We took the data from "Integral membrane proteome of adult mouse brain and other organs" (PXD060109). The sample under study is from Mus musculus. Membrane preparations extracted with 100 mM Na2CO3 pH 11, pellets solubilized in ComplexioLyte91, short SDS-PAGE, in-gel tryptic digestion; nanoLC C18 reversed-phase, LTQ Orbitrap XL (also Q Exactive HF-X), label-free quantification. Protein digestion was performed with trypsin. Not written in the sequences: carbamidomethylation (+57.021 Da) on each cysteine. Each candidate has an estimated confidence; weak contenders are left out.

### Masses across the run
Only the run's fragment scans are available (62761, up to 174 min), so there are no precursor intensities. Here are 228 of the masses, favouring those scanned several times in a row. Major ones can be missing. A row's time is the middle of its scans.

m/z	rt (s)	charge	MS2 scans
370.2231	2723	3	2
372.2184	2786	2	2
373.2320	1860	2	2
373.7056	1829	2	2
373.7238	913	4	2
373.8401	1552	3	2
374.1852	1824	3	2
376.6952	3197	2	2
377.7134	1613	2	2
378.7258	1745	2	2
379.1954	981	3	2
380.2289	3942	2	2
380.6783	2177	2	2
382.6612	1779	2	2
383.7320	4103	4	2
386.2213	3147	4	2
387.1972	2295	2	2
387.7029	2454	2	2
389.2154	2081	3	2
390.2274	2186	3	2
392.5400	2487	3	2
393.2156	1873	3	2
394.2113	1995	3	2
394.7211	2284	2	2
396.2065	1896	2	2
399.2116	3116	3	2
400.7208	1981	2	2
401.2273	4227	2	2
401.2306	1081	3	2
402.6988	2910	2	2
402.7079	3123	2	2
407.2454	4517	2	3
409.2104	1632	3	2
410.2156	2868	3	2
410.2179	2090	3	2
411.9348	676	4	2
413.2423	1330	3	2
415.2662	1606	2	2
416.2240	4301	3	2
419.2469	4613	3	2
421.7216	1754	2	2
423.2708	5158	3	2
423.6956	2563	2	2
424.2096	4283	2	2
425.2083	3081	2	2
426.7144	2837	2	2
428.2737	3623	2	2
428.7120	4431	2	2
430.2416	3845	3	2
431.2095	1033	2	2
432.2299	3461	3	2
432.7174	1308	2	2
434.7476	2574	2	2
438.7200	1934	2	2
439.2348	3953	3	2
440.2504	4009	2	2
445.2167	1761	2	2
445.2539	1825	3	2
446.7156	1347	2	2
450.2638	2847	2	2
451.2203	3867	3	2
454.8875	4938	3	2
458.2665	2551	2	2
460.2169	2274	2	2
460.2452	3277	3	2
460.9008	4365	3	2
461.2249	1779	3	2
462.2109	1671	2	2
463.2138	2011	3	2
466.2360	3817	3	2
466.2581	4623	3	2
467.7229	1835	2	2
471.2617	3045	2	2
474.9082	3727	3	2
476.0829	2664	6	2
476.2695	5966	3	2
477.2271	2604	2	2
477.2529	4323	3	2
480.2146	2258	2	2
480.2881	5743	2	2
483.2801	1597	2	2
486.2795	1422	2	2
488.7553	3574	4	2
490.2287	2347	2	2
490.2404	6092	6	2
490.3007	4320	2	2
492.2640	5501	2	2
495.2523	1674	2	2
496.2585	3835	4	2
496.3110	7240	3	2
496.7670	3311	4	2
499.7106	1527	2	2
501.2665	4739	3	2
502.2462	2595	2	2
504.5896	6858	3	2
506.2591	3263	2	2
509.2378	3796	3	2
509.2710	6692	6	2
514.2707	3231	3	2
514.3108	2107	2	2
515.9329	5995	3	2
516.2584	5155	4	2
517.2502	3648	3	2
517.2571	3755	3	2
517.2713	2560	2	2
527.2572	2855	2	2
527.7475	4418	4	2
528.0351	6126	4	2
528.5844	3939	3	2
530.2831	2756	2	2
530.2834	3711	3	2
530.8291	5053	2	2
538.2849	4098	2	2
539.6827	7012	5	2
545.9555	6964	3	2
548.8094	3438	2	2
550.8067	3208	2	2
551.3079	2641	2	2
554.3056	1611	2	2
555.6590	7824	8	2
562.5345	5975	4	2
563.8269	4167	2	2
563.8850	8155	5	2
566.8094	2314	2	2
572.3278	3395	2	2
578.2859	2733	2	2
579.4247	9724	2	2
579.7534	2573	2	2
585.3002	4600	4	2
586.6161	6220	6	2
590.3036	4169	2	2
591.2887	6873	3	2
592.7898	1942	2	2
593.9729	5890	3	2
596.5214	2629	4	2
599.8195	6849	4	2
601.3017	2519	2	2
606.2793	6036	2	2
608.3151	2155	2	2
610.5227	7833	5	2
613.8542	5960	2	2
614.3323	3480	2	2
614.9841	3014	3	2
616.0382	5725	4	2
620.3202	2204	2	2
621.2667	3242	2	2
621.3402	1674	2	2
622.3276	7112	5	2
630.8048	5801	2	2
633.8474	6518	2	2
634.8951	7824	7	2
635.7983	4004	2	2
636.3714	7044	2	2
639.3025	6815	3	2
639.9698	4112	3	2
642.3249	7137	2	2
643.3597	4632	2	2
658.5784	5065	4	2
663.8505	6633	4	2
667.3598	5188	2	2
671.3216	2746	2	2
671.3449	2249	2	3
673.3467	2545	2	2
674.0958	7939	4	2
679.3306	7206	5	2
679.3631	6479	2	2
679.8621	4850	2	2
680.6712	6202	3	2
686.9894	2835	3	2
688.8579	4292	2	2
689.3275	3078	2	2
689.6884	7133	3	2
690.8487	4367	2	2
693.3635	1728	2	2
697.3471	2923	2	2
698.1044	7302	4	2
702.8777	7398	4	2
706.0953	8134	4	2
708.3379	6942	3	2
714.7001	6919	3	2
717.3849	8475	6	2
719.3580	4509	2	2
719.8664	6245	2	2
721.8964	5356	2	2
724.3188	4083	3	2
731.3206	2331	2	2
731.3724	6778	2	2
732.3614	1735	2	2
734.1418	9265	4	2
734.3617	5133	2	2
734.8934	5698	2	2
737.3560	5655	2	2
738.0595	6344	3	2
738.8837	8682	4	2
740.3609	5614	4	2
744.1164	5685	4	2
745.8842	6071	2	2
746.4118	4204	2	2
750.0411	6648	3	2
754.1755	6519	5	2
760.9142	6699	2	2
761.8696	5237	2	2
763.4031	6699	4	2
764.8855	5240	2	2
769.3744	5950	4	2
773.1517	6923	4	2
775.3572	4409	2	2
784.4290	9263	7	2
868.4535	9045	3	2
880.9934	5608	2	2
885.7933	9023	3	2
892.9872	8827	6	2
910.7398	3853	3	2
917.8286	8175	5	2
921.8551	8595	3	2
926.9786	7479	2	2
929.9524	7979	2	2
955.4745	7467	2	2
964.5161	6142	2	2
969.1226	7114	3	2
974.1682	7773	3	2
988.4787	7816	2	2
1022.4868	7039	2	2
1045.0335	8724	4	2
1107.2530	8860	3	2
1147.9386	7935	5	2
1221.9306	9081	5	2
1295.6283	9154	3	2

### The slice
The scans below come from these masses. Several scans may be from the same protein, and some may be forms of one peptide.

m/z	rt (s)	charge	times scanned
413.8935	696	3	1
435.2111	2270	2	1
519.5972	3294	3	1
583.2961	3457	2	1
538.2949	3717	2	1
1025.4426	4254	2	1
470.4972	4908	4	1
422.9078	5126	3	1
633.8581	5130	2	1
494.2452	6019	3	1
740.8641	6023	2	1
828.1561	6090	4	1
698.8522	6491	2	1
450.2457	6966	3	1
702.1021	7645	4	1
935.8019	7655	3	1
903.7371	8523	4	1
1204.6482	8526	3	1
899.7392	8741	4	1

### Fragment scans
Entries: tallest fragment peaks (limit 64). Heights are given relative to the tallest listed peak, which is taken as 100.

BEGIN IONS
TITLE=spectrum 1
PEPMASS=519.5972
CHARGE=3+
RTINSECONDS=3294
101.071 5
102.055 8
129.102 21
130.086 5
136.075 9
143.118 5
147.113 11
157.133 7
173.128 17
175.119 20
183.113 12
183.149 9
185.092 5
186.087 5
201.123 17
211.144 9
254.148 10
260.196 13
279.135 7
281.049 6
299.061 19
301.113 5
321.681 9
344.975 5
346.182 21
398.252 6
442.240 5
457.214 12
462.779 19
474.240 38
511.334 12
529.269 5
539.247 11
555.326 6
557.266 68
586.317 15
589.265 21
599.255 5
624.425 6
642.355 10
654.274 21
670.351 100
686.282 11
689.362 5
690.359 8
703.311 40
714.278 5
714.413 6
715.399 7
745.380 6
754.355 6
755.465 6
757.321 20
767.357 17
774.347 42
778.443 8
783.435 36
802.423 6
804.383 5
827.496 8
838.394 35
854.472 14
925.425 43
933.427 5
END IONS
Suggested sequence: no peptide assigned

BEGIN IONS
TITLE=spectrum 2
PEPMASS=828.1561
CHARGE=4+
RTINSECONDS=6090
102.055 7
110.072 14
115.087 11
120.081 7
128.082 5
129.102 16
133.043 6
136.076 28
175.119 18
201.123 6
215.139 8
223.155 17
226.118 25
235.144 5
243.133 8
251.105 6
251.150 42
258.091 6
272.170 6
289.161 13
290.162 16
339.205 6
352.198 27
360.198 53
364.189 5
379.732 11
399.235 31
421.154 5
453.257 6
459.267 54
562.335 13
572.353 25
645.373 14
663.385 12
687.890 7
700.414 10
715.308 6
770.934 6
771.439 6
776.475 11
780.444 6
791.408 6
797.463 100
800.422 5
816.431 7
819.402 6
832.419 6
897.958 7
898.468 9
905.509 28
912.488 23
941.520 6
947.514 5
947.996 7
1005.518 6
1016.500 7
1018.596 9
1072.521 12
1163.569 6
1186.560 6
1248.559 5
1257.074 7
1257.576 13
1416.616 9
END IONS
Suggested sequence: HLTPITLELGGKNPCYVDDNCDPQIVANR, 0.99
Fragment matches:
797.46	y7
459.27	y4
360.20	y3
251.15	b2
399.24	y7^2+
136.08	Imm-Y
905.51	b8
352.20	b3
572.35	y5
226.12	internal PQ
912.49	y8
175.12	y1
223.16	a2
645.37	b6-18
110.07	Imm-H
562.34	b5
289.16	y2
1257.58	b22^2+ iso1
663.39	b6
1072.52	y9
379.73	b7-18^2+
700.41	y6
1416.62	y12
1018.60	b9
215.14	internal LT
243.13	internal LE
897.96	b16^2+
1257.07	b22^2+
687.89	b13^2+
102.06	Imm-E
816.43	b15^2+
1186.56	y10
453.26	b8^2+
258.09	internal PC
339.21	internal PQI
133.04	Imm-C(cam)
1248.56	b22-17^2+
421.15	internal PCY

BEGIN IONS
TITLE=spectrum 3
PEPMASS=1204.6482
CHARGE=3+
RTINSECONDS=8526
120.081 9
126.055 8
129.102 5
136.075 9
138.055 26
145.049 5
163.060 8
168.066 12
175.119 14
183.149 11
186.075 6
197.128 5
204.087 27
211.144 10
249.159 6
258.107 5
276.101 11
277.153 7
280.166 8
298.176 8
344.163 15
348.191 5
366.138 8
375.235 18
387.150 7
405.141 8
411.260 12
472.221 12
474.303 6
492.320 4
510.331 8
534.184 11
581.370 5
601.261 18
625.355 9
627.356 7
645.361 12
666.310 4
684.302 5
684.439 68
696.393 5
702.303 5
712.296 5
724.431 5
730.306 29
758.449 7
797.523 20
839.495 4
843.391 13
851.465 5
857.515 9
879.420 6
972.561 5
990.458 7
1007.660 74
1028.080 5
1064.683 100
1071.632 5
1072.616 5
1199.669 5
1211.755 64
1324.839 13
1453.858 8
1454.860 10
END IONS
Suggested sequence: YIAPTVLVDVQETEPVM(ox)QEEIFGPILPLVTVR, 0.99
Fragment matches:
1064.68	y10
1007.66	y9
684.44	y6
1211.76	y11
730.31	internal PVM(ox)QEE
797.52	y7
375.24	y3
601.26	internal PVM(ox)QE
344.16	internal PVM(ox)
175.12	y1
1324.84	y12
645.36	b6
472.22	internal PVM(ox)Q
411.26	internal PTVL
534.18	internal M(ox)QEE
183.15	internal PI-28
276.10	internal M(ox)Q
211.14	internal PI
857.52	b8
625.36	internal PTVLVD
120.08	Imm-F
136.08	Imm-Y
280.17	internal PTV-18
298.18	internal PTV
510.33	internal PTVLV
405.14	internal M(ox)QE
758.45	b7
627.36	b6-18
387.15	internal QEE
277.15	b2
249.16	a2
474.30	y4
258.11	internal QE
197.13	internal PV
348.19	b3
1199.67	b11
839.50	b8-18

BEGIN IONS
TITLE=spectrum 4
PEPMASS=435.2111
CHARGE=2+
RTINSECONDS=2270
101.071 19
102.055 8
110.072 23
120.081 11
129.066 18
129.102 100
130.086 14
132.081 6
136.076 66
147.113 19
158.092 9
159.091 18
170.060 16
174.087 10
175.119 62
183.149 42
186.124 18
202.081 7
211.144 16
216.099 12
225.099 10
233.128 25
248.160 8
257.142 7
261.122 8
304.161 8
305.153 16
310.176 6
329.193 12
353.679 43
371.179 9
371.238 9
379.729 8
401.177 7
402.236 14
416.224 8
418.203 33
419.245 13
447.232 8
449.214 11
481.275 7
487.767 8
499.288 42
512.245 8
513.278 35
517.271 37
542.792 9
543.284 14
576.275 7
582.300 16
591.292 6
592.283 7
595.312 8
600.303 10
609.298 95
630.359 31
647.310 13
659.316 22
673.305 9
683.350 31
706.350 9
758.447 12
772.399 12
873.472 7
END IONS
Suggested sequence: YPPYSSR, 0.90
Fragment matches:
609.30	y5
136.08	Imm-Y
175.12	y1
353.68	y6^2+
233.13	a2
305.15	y5^2+
158.09	y1-17
706.35	y6
261.12	b2
512.25	y4
591.29	y5-18

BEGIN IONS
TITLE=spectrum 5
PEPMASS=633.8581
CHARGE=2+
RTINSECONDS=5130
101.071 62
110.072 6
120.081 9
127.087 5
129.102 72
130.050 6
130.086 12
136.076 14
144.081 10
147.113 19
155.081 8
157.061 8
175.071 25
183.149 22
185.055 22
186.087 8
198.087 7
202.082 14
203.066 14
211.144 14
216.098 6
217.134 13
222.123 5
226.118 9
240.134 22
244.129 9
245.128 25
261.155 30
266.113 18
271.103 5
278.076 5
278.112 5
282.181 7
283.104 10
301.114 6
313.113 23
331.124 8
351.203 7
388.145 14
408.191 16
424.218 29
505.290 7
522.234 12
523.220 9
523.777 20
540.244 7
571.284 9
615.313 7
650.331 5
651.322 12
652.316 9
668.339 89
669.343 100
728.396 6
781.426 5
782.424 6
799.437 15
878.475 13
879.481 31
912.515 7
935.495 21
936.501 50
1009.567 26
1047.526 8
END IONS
Suggested sequence: EKPLALYAFSK, 0.99
Fragment matches:
129.10	y1-18
261.16	b5-18^2+
1009.57	y9
240.13	b2-18
147.11	y1
799.44	y7
136.08	Imm-Y
130.09	y1-17
120.08	Imm-F
505.29	y9^2+
912.52	y8
615.31	y5
728.40	y6
781.43	y7-18

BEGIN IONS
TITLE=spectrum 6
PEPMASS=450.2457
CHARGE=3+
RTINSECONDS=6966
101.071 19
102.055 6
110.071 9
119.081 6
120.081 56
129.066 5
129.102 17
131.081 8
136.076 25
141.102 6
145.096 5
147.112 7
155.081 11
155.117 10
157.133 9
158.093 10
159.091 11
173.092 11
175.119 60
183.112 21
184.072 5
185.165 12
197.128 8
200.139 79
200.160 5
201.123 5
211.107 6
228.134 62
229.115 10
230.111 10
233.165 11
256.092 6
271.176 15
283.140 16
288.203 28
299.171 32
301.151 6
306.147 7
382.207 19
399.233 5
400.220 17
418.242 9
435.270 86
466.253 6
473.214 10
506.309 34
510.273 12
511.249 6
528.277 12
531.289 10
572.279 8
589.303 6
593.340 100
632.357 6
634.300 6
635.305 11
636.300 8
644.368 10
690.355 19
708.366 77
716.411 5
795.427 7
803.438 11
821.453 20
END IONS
Suggested sequence: NLATQLDSAFIR, 0.99
Fragment matches:
593.34	y5
435.27	y3
200.14	a2
708.37	y6
228.13	b2
175.12	y1
120.08	Imm-F
506.31	y4
299.17	b3
288.20	y2
821.45	y7
101.07	Imm-Q
382.21	b4-18
690.36	y6-18
400.22	b4
283.14	internal ATQ-18
271.18	a3
528.28	b5
155.08	internal AT-18
173.09	internal AT
803.44	y7-18
230.11	internal TQ
158.09	y1-17
418.24	y3-17
306.15	internal SAF
511.25	b5-17
301.15	internal ATQ
466.25	y8-18^2+
211.11	b2-17
145.10	internal AT-28

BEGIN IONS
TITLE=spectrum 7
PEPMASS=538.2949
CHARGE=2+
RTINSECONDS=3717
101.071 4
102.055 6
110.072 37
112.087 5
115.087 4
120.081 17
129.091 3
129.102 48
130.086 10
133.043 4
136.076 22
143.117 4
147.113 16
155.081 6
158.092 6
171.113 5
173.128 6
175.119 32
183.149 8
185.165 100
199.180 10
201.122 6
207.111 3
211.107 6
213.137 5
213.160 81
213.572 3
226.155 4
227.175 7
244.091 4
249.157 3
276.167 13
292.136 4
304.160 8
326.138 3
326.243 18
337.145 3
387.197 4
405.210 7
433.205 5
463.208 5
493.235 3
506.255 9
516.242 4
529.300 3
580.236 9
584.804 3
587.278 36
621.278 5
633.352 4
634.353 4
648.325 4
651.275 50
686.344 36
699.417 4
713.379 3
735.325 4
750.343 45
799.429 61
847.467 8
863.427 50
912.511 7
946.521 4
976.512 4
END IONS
Suggested sequence: VLLVAM(ox)EER, 0.99
Fragment matches:
185.17	a2
213.16	b2
799.43	y7-64
651.28	y5
863.43	y7
750.34	y6
686.34	y6-64
587.28	y5-64
175.12	y1
326.24	b3
199.18	internal LL-28
580.24	y4
304.16	y2
227.18	internal LL
912.51	y8-64
158.09	y1-17
102.06	Imm-E
171.11	internal VA
433.21	y3
112.09	Imm-R-17
516.24	y4-64
143.12	internal VA-28
976.51	y8
326.14	y5^2+

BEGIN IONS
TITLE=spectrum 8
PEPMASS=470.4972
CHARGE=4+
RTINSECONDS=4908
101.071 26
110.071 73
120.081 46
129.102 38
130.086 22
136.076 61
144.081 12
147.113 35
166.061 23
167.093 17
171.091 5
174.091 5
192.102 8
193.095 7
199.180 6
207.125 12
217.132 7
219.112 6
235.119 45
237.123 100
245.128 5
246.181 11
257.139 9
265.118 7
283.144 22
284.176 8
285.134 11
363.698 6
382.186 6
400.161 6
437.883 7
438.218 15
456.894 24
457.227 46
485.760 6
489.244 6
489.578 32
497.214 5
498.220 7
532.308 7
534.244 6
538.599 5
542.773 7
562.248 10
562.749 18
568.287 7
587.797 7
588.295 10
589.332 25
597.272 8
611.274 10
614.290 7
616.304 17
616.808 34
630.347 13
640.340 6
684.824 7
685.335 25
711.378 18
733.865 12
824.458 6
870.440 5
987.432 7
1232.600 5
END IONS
Suggested sequence: DNKQQLQEALAQDLHK, 0.90
Fragment matches:
110.07	Imm-H
129.10	y1-18
147.11	y1
101.07	Imm-Q
130.09	y1-17
711.38	y6
568.29	y10-17^2+
614.29	b5
640.34	y5
824.46	y7

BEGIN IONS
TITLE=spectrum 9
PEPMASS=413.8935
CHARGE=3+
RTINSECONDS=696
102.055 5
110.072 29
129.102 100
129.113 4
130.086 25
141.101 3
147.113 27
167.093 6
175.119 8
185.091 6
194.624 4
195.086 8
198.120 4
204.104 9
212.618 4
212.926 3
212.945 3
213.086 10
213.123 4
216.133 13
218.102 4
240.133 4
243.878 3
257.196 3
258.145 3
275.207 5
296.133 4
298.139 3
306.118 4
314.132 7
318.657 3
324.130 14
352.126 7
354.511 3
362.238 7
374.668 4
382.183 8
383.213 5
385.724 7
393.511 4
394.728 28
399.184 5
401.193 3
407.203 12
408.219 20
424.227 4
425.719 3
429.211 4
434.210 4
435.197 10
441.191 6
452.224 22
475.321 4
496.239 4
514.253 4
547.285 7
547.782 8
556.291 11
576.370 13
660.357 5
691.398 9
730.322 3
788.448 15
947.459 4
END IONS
Suggested sequence: KEGHPDTLSKK, 0.99
Fragment matches:
129.10	y1-18
110.07	Imm-H
394.73	y7^2+
147.11	y1
130.09	y1-17
452.22	b4
408.22	precursor-17^3+
788.45	y7
324.13	internal EGH
216.13	internal SK
576.37	y5
556.29	y10^2+
213.09	internal PD
435.20	b4-17
691.40	y6
547.78	y10-17^2+
195.09	internal GH
314.13	internal PDT
362.24	y3
385.72	y7-18^2+
547.29	b10^2+
185.09	internal PD-28
167.09	internal GH-28
275.21	y2
102.06	Imm-E
434.21	b4-18
424.23	a4
240.13	b2-18
306.12	internal EGH-18
475.32	y4
374.67	b7-17^2+
218.10	b4-17^2+
514.25	internal PDTLS
947.46	b9-18
257.20	y2-18
258.15	b2
298.14	b3-17

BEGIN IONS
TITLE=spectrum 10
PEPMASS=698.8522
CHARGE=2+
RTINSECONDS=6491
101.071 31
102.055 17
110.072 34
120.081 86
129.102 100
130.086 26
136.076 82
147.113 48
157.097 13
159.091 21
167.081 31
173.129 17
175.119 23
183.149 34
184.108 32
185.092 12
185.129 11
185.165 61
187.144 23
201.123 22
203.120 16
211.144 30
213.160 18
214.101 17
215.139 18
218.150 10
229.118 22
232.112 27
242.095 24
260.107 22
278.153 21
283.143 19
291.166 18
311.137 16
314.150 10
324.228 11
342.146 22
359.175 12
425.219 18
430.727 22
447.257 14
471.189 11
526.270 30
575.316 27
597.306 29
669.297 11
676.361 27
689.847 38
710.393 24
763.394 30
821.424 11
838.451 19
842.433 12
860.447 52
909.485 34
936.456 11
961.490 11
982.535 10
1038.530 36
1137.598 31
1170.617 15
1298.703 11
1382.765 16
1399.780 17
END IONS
Suggested sequence: QMVEAQLATFMK, 0.99
Fragment matches:
129.10	y1-18
120.08	Imm-F
147.11	y1
689.85	precursor-18^2+
1038.53	y9
909.49	y8
1137.60	y10
101.07	a1
526.27	y4
597.31	y5
232.11	a2
130.09	y1-17
710.39	y6
242.10	b2-18
260.11	b2
342.15	b3-17
278.15	y2
838.45	y7
425.22	y3
102.06	Imm-E
359.18	b3
471.19	b4-17
821.42	y7-17
669.30	b6-18
Further peaks fit a co-eluting peptide: VIQLNREELSSLKPILTPSTGAGVGSK, charge 4, m/z 699.40; its peaks: b2 213.16, y3 291.17, y5 447.26, y7 575.32, y8 676.36, y9 763.39, y10 860.45, y11 961.49, b8 982.54, b12 1382.77

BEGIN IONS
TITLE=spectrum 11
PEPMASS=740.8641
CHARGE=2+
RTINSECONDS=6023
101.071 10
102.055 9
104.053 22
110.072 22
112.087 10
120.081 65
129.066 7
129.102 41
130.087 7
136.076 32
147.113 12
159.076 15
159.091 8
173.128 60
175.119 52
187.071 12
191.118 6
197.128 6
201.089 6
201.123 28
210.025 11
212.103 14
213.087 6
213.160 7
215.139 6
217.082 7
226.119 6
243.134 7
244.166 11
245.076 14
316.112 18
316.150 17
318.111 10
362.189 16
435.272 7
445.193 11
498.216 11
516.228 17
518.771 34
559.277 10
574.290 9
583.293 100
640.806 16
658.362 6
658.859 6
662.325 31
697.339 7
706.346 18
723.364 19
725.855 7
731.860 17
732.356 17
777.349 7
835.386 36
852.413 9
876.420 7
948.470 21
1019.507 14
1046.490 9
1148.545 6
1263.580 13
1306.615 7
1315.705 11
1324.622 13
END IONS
Suggested sequence: SLDEAIEFMNRR, 0.99
Fragment matches:
583.29	y9^2+
120.08	Imm-F
173.13	a2
175.12	y1
835.39	y6-17
518.77	y8^2+
201.12	b2
104.05	Imm-M
948.47	y7-17
706.35	y5-17
316.11	internal DEA
732.36	precursor-17^2+
731.86	precursor-18^2+
316.15	b3
516.23	b5
640.81	y10^2+
245.08	internal DE
1019.51	y8-17
1263.58	y10-17
445.19	b4
498.22	b5-18
112.09	Imm-R-17
559.28	y4-17
102.06	Imm-E
852.41	y6
574.29	y9-18^2+
217.08	internal DE-28
1306.62	b11
243.13	internal IE
1148.55	y9-17
201.09	internal EA
215.14	internal IE-28

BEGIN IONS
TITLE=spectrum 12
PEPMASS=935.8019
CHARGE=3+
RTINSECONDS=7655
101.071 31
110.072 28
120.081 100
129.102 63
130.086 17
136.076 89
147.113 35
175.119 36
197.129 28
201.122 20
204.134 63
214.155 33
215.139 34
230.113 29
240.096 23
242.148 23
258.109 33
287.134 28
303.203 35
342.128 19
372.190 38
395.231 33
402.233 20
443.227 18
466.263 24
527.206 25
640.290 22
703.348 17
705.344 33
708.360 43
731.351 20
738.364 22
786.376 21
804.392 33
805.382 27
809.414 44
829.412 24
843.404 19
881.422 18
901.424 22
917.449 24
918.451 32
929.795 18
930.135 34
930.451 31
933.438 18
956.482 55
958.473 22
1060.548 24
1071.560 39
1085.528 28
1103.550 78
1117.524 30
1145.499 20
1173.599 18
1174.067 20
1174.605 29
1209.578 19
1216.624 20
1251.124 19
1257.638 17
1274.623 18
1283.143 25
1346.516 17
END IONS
Suggested sequence: QETGQLLEHKFDYIFFTGNAYVGK, 0.90
Fragment matches:
120.08	Imm-F
136.08	Imm-Y
1103.55	y10
204.13	y2
129.10	y1-18
956.48	y9
809.41	y8
708.36	y7
303.20	y3
147.11	y1
930.14	precursor-17^3+
258.11	b2
705.34	b12-17^2+
214.16	internal QL-28
101.07	a1
230.11	a2
1085.53	y10-18
287.13	internal TGQ
110.07	Imm-H
527.21	b5-17
466.26	y4
242.15	internal QL
240.10	b2-18
640.29	b6-17
786.38	b13-18^2+
1216.62	y11
843.40	b14-17^2+
342.13	b3-17
881.42	b8-18
1274.62	y22^2+
929.80	precursor-18^3+
130.09	y1-17

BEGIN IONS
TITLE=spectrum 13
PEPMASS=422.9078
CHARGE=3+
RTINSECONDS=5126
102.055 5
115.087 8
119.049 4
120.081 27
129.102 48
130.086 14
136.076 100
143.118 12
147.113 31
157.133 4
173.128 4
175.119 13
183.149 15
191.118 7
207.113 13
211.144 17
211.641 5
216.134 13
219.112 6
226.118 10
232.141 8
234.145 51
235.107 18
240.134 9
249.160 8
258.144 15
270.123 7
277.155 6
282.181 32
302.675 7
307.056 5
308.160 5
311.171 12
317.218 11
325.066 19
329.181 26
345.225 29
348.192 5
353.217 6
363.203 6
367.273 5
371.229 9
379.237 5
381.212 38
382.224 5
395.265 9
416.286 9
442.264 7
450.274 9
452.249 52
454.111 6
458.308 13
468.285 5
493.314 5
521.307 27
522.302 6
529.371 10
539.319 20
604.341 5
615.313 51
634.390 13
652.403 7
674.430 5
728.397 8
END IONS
The same neutral mass as scan 5, in a different charge state and at about the same time. The peaks in common include scan 5's y1, y5 and y6.
Suggested sequence: EKPLALYAFSK, 0.98
Fragment matches:
136.08	Imm-Y
452.25	y4
234.15	y2
615.31	y5
129.10	y1-18
381.21	y3
282.18	internal PLA
147.11	y1
120.08	Imm-F
521.31	b5-18
539.32	b5
235.11	internal YA
211.14	internal PL
183.15	internal PL-28
258.14	b2
130.09	y1-17
207.11	internal YA-28
216.13	y2-18
634.39	b6-18
240.13	b2-18
450.27	b4-18
395.27	internal PLAL
728.40	y6
249.16	internal LY-28
191.12	internal AF-28
652.40	b6
363.20	y3-18
277.16	internal LY
219.11	internal AF
308.16	y5^2+
102.06	a1
348.19	internal ALY
468.29	b4

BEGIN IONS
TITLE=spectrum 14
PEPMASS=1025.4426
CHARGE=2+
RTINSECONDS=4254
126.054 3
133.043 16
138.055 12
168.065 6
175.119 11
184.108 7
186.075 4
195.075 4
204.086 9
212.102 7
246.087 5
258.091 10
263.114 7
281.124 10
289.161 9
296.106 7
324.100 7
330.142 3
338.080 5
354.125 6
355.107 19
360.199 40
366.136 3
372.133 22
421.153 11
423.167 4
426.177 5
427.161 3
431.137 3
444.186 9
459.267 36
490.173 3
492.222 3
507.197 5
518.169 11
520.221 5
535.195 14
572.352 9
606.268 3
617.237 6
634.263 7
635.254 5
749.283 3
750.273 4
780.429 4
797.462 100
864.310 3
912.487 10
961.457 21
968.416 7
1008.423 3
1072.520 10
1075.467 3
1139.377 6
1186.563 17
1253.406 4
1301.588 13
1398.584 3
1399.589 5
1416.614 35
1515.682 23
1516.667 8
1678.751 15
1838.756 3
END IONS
Against scan 2, the neutral mass is about 1259.72 Da lighter. The peaks in common include that scan's y3, y4, y5, y7, y8, y9, y10 and y12.
Suggested sequence: NPCYVDDNCDPQIVANR, 0.99
Fragment matches:
797.46	y7
360.20	y3
459.27	y4
1416.61	y12
1515.68	y13
372.13	b3
355.11	b3-17
1186.56	y10
133.04	Imm-C(cam)
1678.75	y14
535.20	b4
1301.59	y11
175.12	y1
518.17	b4-17
421.15	internal PCY
1072.52	y9
258.09	internal PC
912.49	y8
572.35	y5
289.16	y2
296.11	internal CY-28
634.26	b5
212.10	b2
324.10	internal CY
184.11	a2
968.42	y16^2+
354.13	b3-18
617.24	b5-17
520.22	internal PCYV
507.20	a4
1399.59	y12-17
780.43	y7-17
750.27	internal PCYVDD
195.08	b2-17
1253.41	b10
423.17	internal CYV
606.27	a5
864.31	b7

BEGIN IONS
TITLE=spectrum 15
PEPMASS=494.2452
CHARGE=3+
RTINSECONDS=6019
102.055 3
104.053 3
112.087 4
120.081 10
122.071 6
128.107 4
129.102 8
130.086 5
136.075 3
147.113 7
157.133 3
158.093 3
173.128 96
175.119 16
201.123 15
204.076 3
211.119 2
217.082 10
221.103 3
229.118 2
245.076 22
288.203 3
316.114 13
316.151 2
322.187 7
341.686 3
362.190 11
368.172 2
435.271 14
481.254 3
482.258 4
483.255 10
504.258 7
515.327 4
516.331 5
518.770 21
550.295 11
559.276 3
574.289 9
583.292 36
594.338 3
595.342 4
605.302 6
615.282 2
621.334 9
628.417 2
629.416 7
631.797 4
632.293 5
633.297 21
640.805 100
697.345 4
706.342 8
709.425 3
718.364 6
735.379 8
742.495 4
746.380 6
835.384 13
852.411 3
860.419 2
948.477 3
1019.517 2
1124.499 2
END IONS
The same neutral mass as scan 11, at another charge and at about the same time. Shared peaks include scan 11's b2, b3, y1, y6, y8^2+, y9^2+ and y10^2+.
Suggested sequence: SLDEAIEFMNRR, 0.99
Fragment matches:
640.81	y10^2+
173.13	a2
583.29	y9^2+
245.08	internal DE
518.77	y8^2+
175.12	y1
201.12	b2
835.38	y6-17
316.11	internal DEA
362.19	y5^2+
483.26	y7^2+
120.08	Imm-F
217.08	internal DE-28
574.29	y9-18^2+
706.34	y5-17
632.29	y10-17^2+
697.35	y11^2+
631.80	y10-18^2+
112.09	Imm-R-17
559.28	y4-17
948.48	y7-17
102.06	Imm-E
158.09	y1-17
852.41	y6
104.05	Imm-M
316.15	b3
229.12	internal LD
1019.52	y8-17
Further peaks fit a co-eluting peptide: ARFEELNADLFR, charge 3, m/z 494.26; its peaks: y2 322.19, y3 435.27, b4 504.26, y4 550.30, y5 621.33, b5 633.30, y6 735.38, b6 746.38, b7 860.42

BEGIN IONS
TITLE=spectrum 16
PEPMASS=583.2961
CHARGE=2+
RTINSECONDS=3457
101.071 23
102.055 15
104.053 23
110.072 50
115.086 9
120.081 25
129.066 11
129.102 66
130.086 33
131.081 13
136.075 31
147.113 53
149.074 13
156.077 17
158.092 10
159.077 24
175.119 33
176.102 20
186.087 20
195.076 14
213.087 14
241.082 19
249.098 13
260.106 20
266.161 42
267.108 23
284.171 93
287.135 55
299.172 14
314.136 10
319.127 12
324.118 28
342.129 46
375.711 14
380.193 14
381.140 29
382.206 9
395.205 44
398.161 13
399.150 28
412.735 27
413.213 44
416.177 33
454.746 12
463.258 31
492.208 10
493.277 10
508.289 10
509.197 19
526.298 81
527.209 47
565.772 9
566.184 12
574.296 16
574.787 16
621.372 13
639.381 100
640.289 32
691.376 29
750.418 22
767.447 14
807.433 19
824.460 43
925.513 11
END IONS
Suggested sequence: (pyro)-QETGQLLEHK, 0.99
Fragment matches:
639.38	y5
284.17	y2
526.30	y4
129.10	y1-18
287.14	internal TGQ
147.11	y1
110.07	Imm-H
527.21	b5
342.13	b3
413.21	y3
395.21	y3-18
824.46	y7
266.16	y2-18
416.18	internal ETGQ
130.09	y1-17
640.29	b6
463.26	y8^2+
381.14	b4-18
399.15	b4
324.12	b3-18
412.74	y7^2+
159.08	internal TG
267.11	internal EH
101.07	Imm-Q
750.42	y6-17
186.09	internal GQ
807.43	y7-17
509.20	b5-18
241.08	b2
574.79	precursor-17^2+
574.30	precursor-18^2+
102.06	Imm-E
213.09	a2
767.45	y6
299.17	internal GQL
380.19	internal LEH
375.71	y6-17^2+
131.08	internal TG-28
249.10	internal EH-18
621.37	y5-18
454.75	y8-17^2+
925.51	y8
314.14	a3
508.29	y4-18
493.28	internal LLEH
158.09	internal GQ-28

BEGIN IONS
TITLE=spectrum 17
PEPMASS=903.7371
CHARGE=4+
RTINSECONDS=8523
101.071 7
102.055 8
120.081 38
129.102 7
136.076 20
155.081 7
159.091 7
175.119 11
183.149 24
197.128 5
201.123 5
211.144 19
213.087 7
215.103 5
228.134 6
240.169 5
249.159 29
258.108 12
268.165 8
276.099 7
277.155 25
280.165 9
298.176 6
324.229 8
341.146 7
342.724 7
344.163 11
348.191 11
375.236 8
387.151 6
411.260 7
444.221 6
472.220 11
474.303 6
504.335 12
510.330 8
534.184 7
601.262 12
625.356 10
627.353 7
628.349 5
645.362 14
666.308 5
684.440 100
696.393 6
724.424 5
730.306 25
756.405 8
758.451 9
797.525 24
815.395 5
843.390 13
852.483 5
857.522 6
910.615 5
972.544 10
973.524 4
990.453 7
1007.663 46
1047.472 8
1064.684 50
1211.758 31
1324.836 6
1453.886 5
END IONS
The same neutral mass as scan 3, at another charge and at about the same time. Shared peaks include that scan's y3, y4, y6, y7, y9, y10, y11 and y12.
Suggested sequence: YIAPTVLVDVQETEPVM(ox)QEEIFGPILPLVTVR, 0.99
Fragment matches:
684.44	y6
1064.68	y10
1007.66	y9
120.08	Imm-F
1211.76	y11
249.16	a2
730.31	internal PVM(ox)QEE
277.16	b2
183.15	internal PI-28
797.53	y7
136.08	Imm-Y
211.14	internal PI
645.36	b6
504.34	y9^2+
601.26	internal PVM(ox)QE
258.11	internal QE
344.16	internal PVM(ox)
472.22	internal PVM(ox)Q
175.12	y1
348.19	b3
972.54	b9
625.36	internal PTVLVD
758.45	b7
280.17	internal PTV-18
375.24	y3
102.06	Imm-E
268.17	internal GPI
324.23	internal PIL
510.33	internal PTVLV
155.08	internal GP
627.35	b6-18
534.18	internal M(ox)QEE
411.26	internal PTVL
342.72	y6^2+
101.07	Imm-Q
298.18	internal PTV
857.52	b8
387.15	internal QEE
1324.84	y12
228.13	internal VQ
474.30	y4
1453.89	y13
215.10	internal VD
201.12	internal TV
910.62	y8
197.13	internal PV

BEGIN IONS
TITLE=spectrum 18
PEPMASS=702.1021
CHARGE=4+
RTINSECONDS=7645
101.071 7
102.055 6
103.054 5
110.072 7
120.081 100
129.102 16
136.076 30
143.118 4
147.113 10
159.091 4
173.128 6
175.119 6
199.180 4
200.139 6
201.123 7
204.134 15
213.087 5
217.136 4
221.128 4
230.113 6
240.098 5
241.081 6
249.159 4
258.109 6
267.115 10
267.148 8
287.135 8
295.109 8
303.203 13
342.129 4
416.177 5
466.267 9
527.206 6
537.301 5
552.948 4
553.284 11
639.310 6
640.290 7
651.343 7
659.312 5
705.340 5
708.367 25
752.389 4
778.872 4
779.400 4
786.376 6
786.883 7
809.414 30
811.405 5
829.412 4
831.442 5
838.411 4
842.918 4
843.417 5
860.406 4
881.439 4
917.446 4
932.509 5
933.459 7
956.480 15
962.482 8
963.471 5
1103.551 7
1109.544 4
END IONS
The same neutral mass as scan 12, in a different charge state and at about the same time. The peaks in common include that scan's y1, y2, y3, y4, y7, y8, y9 and y10.
Suggested sequence: QETGQLLEHKFDYIFFTGNAYVGK, 0.99
Fragment matches:
120.08	Imm-F
809.41	y8
136.08	Imm-Y
708.37	y7
129.10	y1-18
956.48	y9
204.13	y2
303.20	y3
147.11	y1
466.27	y4
287.14	internal TGQ
651.34	y6
110.07	Imm-H
640.29	b6-17
1103.55	y10
786.88	b13-18^2+ iso1
101.07	a1
102.06	Imm-E
230.11	a2
258.11	b2
241.08	b2-17
527.21	b5-17
639.31	b6-18
786.38	b13-18^2+
537.30	y5
705.34	b12-17^2+
416.18	b4
240.10	b2-18
843.42	b14-17^2+
752.39	b7-18
342.13	b3-17
881.44	b8-18
842.92	b14-18^2+

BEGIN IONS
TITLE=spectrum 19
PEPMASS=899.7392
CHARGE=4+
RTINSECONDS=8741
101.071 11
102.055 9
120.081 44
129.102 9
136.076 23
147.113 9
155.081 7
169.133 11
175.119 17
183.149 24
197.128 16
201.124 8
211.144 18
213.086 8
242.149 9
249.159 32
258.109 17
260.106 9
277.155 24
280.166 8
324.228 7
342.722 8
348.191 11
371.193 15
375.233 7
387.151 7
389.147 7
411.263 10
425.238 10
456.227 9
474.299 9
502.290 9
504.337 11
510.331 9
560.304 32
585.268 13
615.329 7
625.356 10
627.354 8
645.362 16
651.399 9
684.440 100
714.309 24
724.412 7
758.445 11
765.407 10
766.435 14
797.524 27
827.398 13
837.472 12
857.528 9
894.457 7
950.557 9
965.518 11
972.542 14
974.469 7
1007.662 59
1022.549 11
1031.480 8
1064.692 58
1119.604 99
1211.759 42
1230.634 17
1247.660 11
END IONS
Relative to scan 17, the neutral mass is about 15.99 Da lighter. Shared peaks include scan 17's y4, y6, y6^2+, y7, y9, y9^2+, y10 and y11.
Suggested sequence: YIAPTVLVDVQETEPVMQEEIFGPILPLVTVR, 0.90
Fragment matches:
684.44	y6
1007.66	y9
1064.69	y10
120.08	Imm-F
1211.76	y11
249.16	a2
797.52	y7
183.15	internal PI-28
277.16	b2
714.31	internal PVMQEE
136.08	Imm-Y
211.14	internal PI
258.11	internal QE
175.12	y1
645.36	b6
197.13	internal PV
972.54	b9
585.27	internal PVMQE
101.07	Imm-Q
348.19	b3
169.13	internal PV-28
758.45	b7
504.34	y9^2+
411.26	internal PTVL
625.36	internal PTVLVD
474.30	y4
510.33	internal PTVLV
456.23	internal PVMQ
102.06	Imm-E
260.11	internal MQ
342.72	y6^2+
627.35	b6-18
324.23	internal PIL
155.08	internal GP
387.15	internal QEE
375.23	y3
389.15	internal MQE
Further peaks fit a co-eluting peptide: ISTSLPVLDLIDAIQPGSINYDLLK, charge 3, m/z 900.17; its peaks: y1 147.11, b2 201.12, b5 502.29, y9 1022.55, y10 1119.60, y11 1247.66

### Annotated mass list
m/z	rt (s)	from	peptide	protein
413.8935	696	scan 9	KEGHPDTLSKK	S100a9
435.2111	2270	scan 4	YPPYSSR	Aldh3b1
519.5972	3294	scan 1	not assigned	-
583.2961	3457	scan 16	(pyro)-QETGQLLEHK	Aldh3b1
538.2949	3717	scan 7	VLLVAM(ox)EER	Aldh3b1
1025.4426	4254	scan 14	NPCYVDDNCDPQIVANR	Aldh3b1
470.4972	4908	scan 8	DNKQQLQEALAQDLHK	Aldh3b1
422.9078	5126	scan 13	EKPLALYAFSK	Aldh3b1
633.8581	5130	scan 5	EKPLALYAFSK	Aldh3b1
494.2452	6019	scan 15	SLDEAIEFMNRR	Aldh3b1
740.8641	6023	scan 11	SLDEAIEFMNRR	Aldh3b1
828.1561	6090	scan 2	HLTPITLELGGKNPCYVDDNCDPQIVANR	Aldh3b1
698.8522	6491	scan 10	QMVEAQLATFMK	S100a9
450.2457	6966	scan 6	NLATQLDSAFIR	Aldh3b1
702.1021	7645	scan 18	QETGQLLEHKFDYIFFTGNAYVGK	Aldh3b1
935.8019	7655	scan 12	QETGQLLEHKFDYIFFTGNAYVGK	Aldh3b1
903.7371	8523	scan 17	YIAPTVLVDVQETEPVM(ox)QEEIFGPILPLVTVR	Aldh3b1 (or a close relative)
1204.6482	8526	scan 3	YIAPTVLVDVQETEPVM(ox)QEEIFGPILPLVTVR	Aldh3b1 (or a close relative)
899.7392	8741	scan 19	YIAPTVLVDVQETEPVMQEEIFGPILPLVTVR	Aldh3b1 (or a close relative)

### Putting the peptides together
- Scans 2, 3, 4, 5, 6, 7, 8, 11, 12, 13, 14, 15, 16, 17, 18 and 19: 11 peptides of Aldehyde dehydrogenase family 3 member B1 (Aldh3b1, Q80VQ0). These scans cover residues 39-54, 90-101, 171-194, 203-231, 315-369, 443-449 and 453-461 of its 468 residues. 1 of the peptides could also come from a close relative.
- Scans 9 and 10: 2 peptides of Protein S100-A9 (S100a9, P31725). These scans cover residues 26-36 and 40-51 of its 113 residues.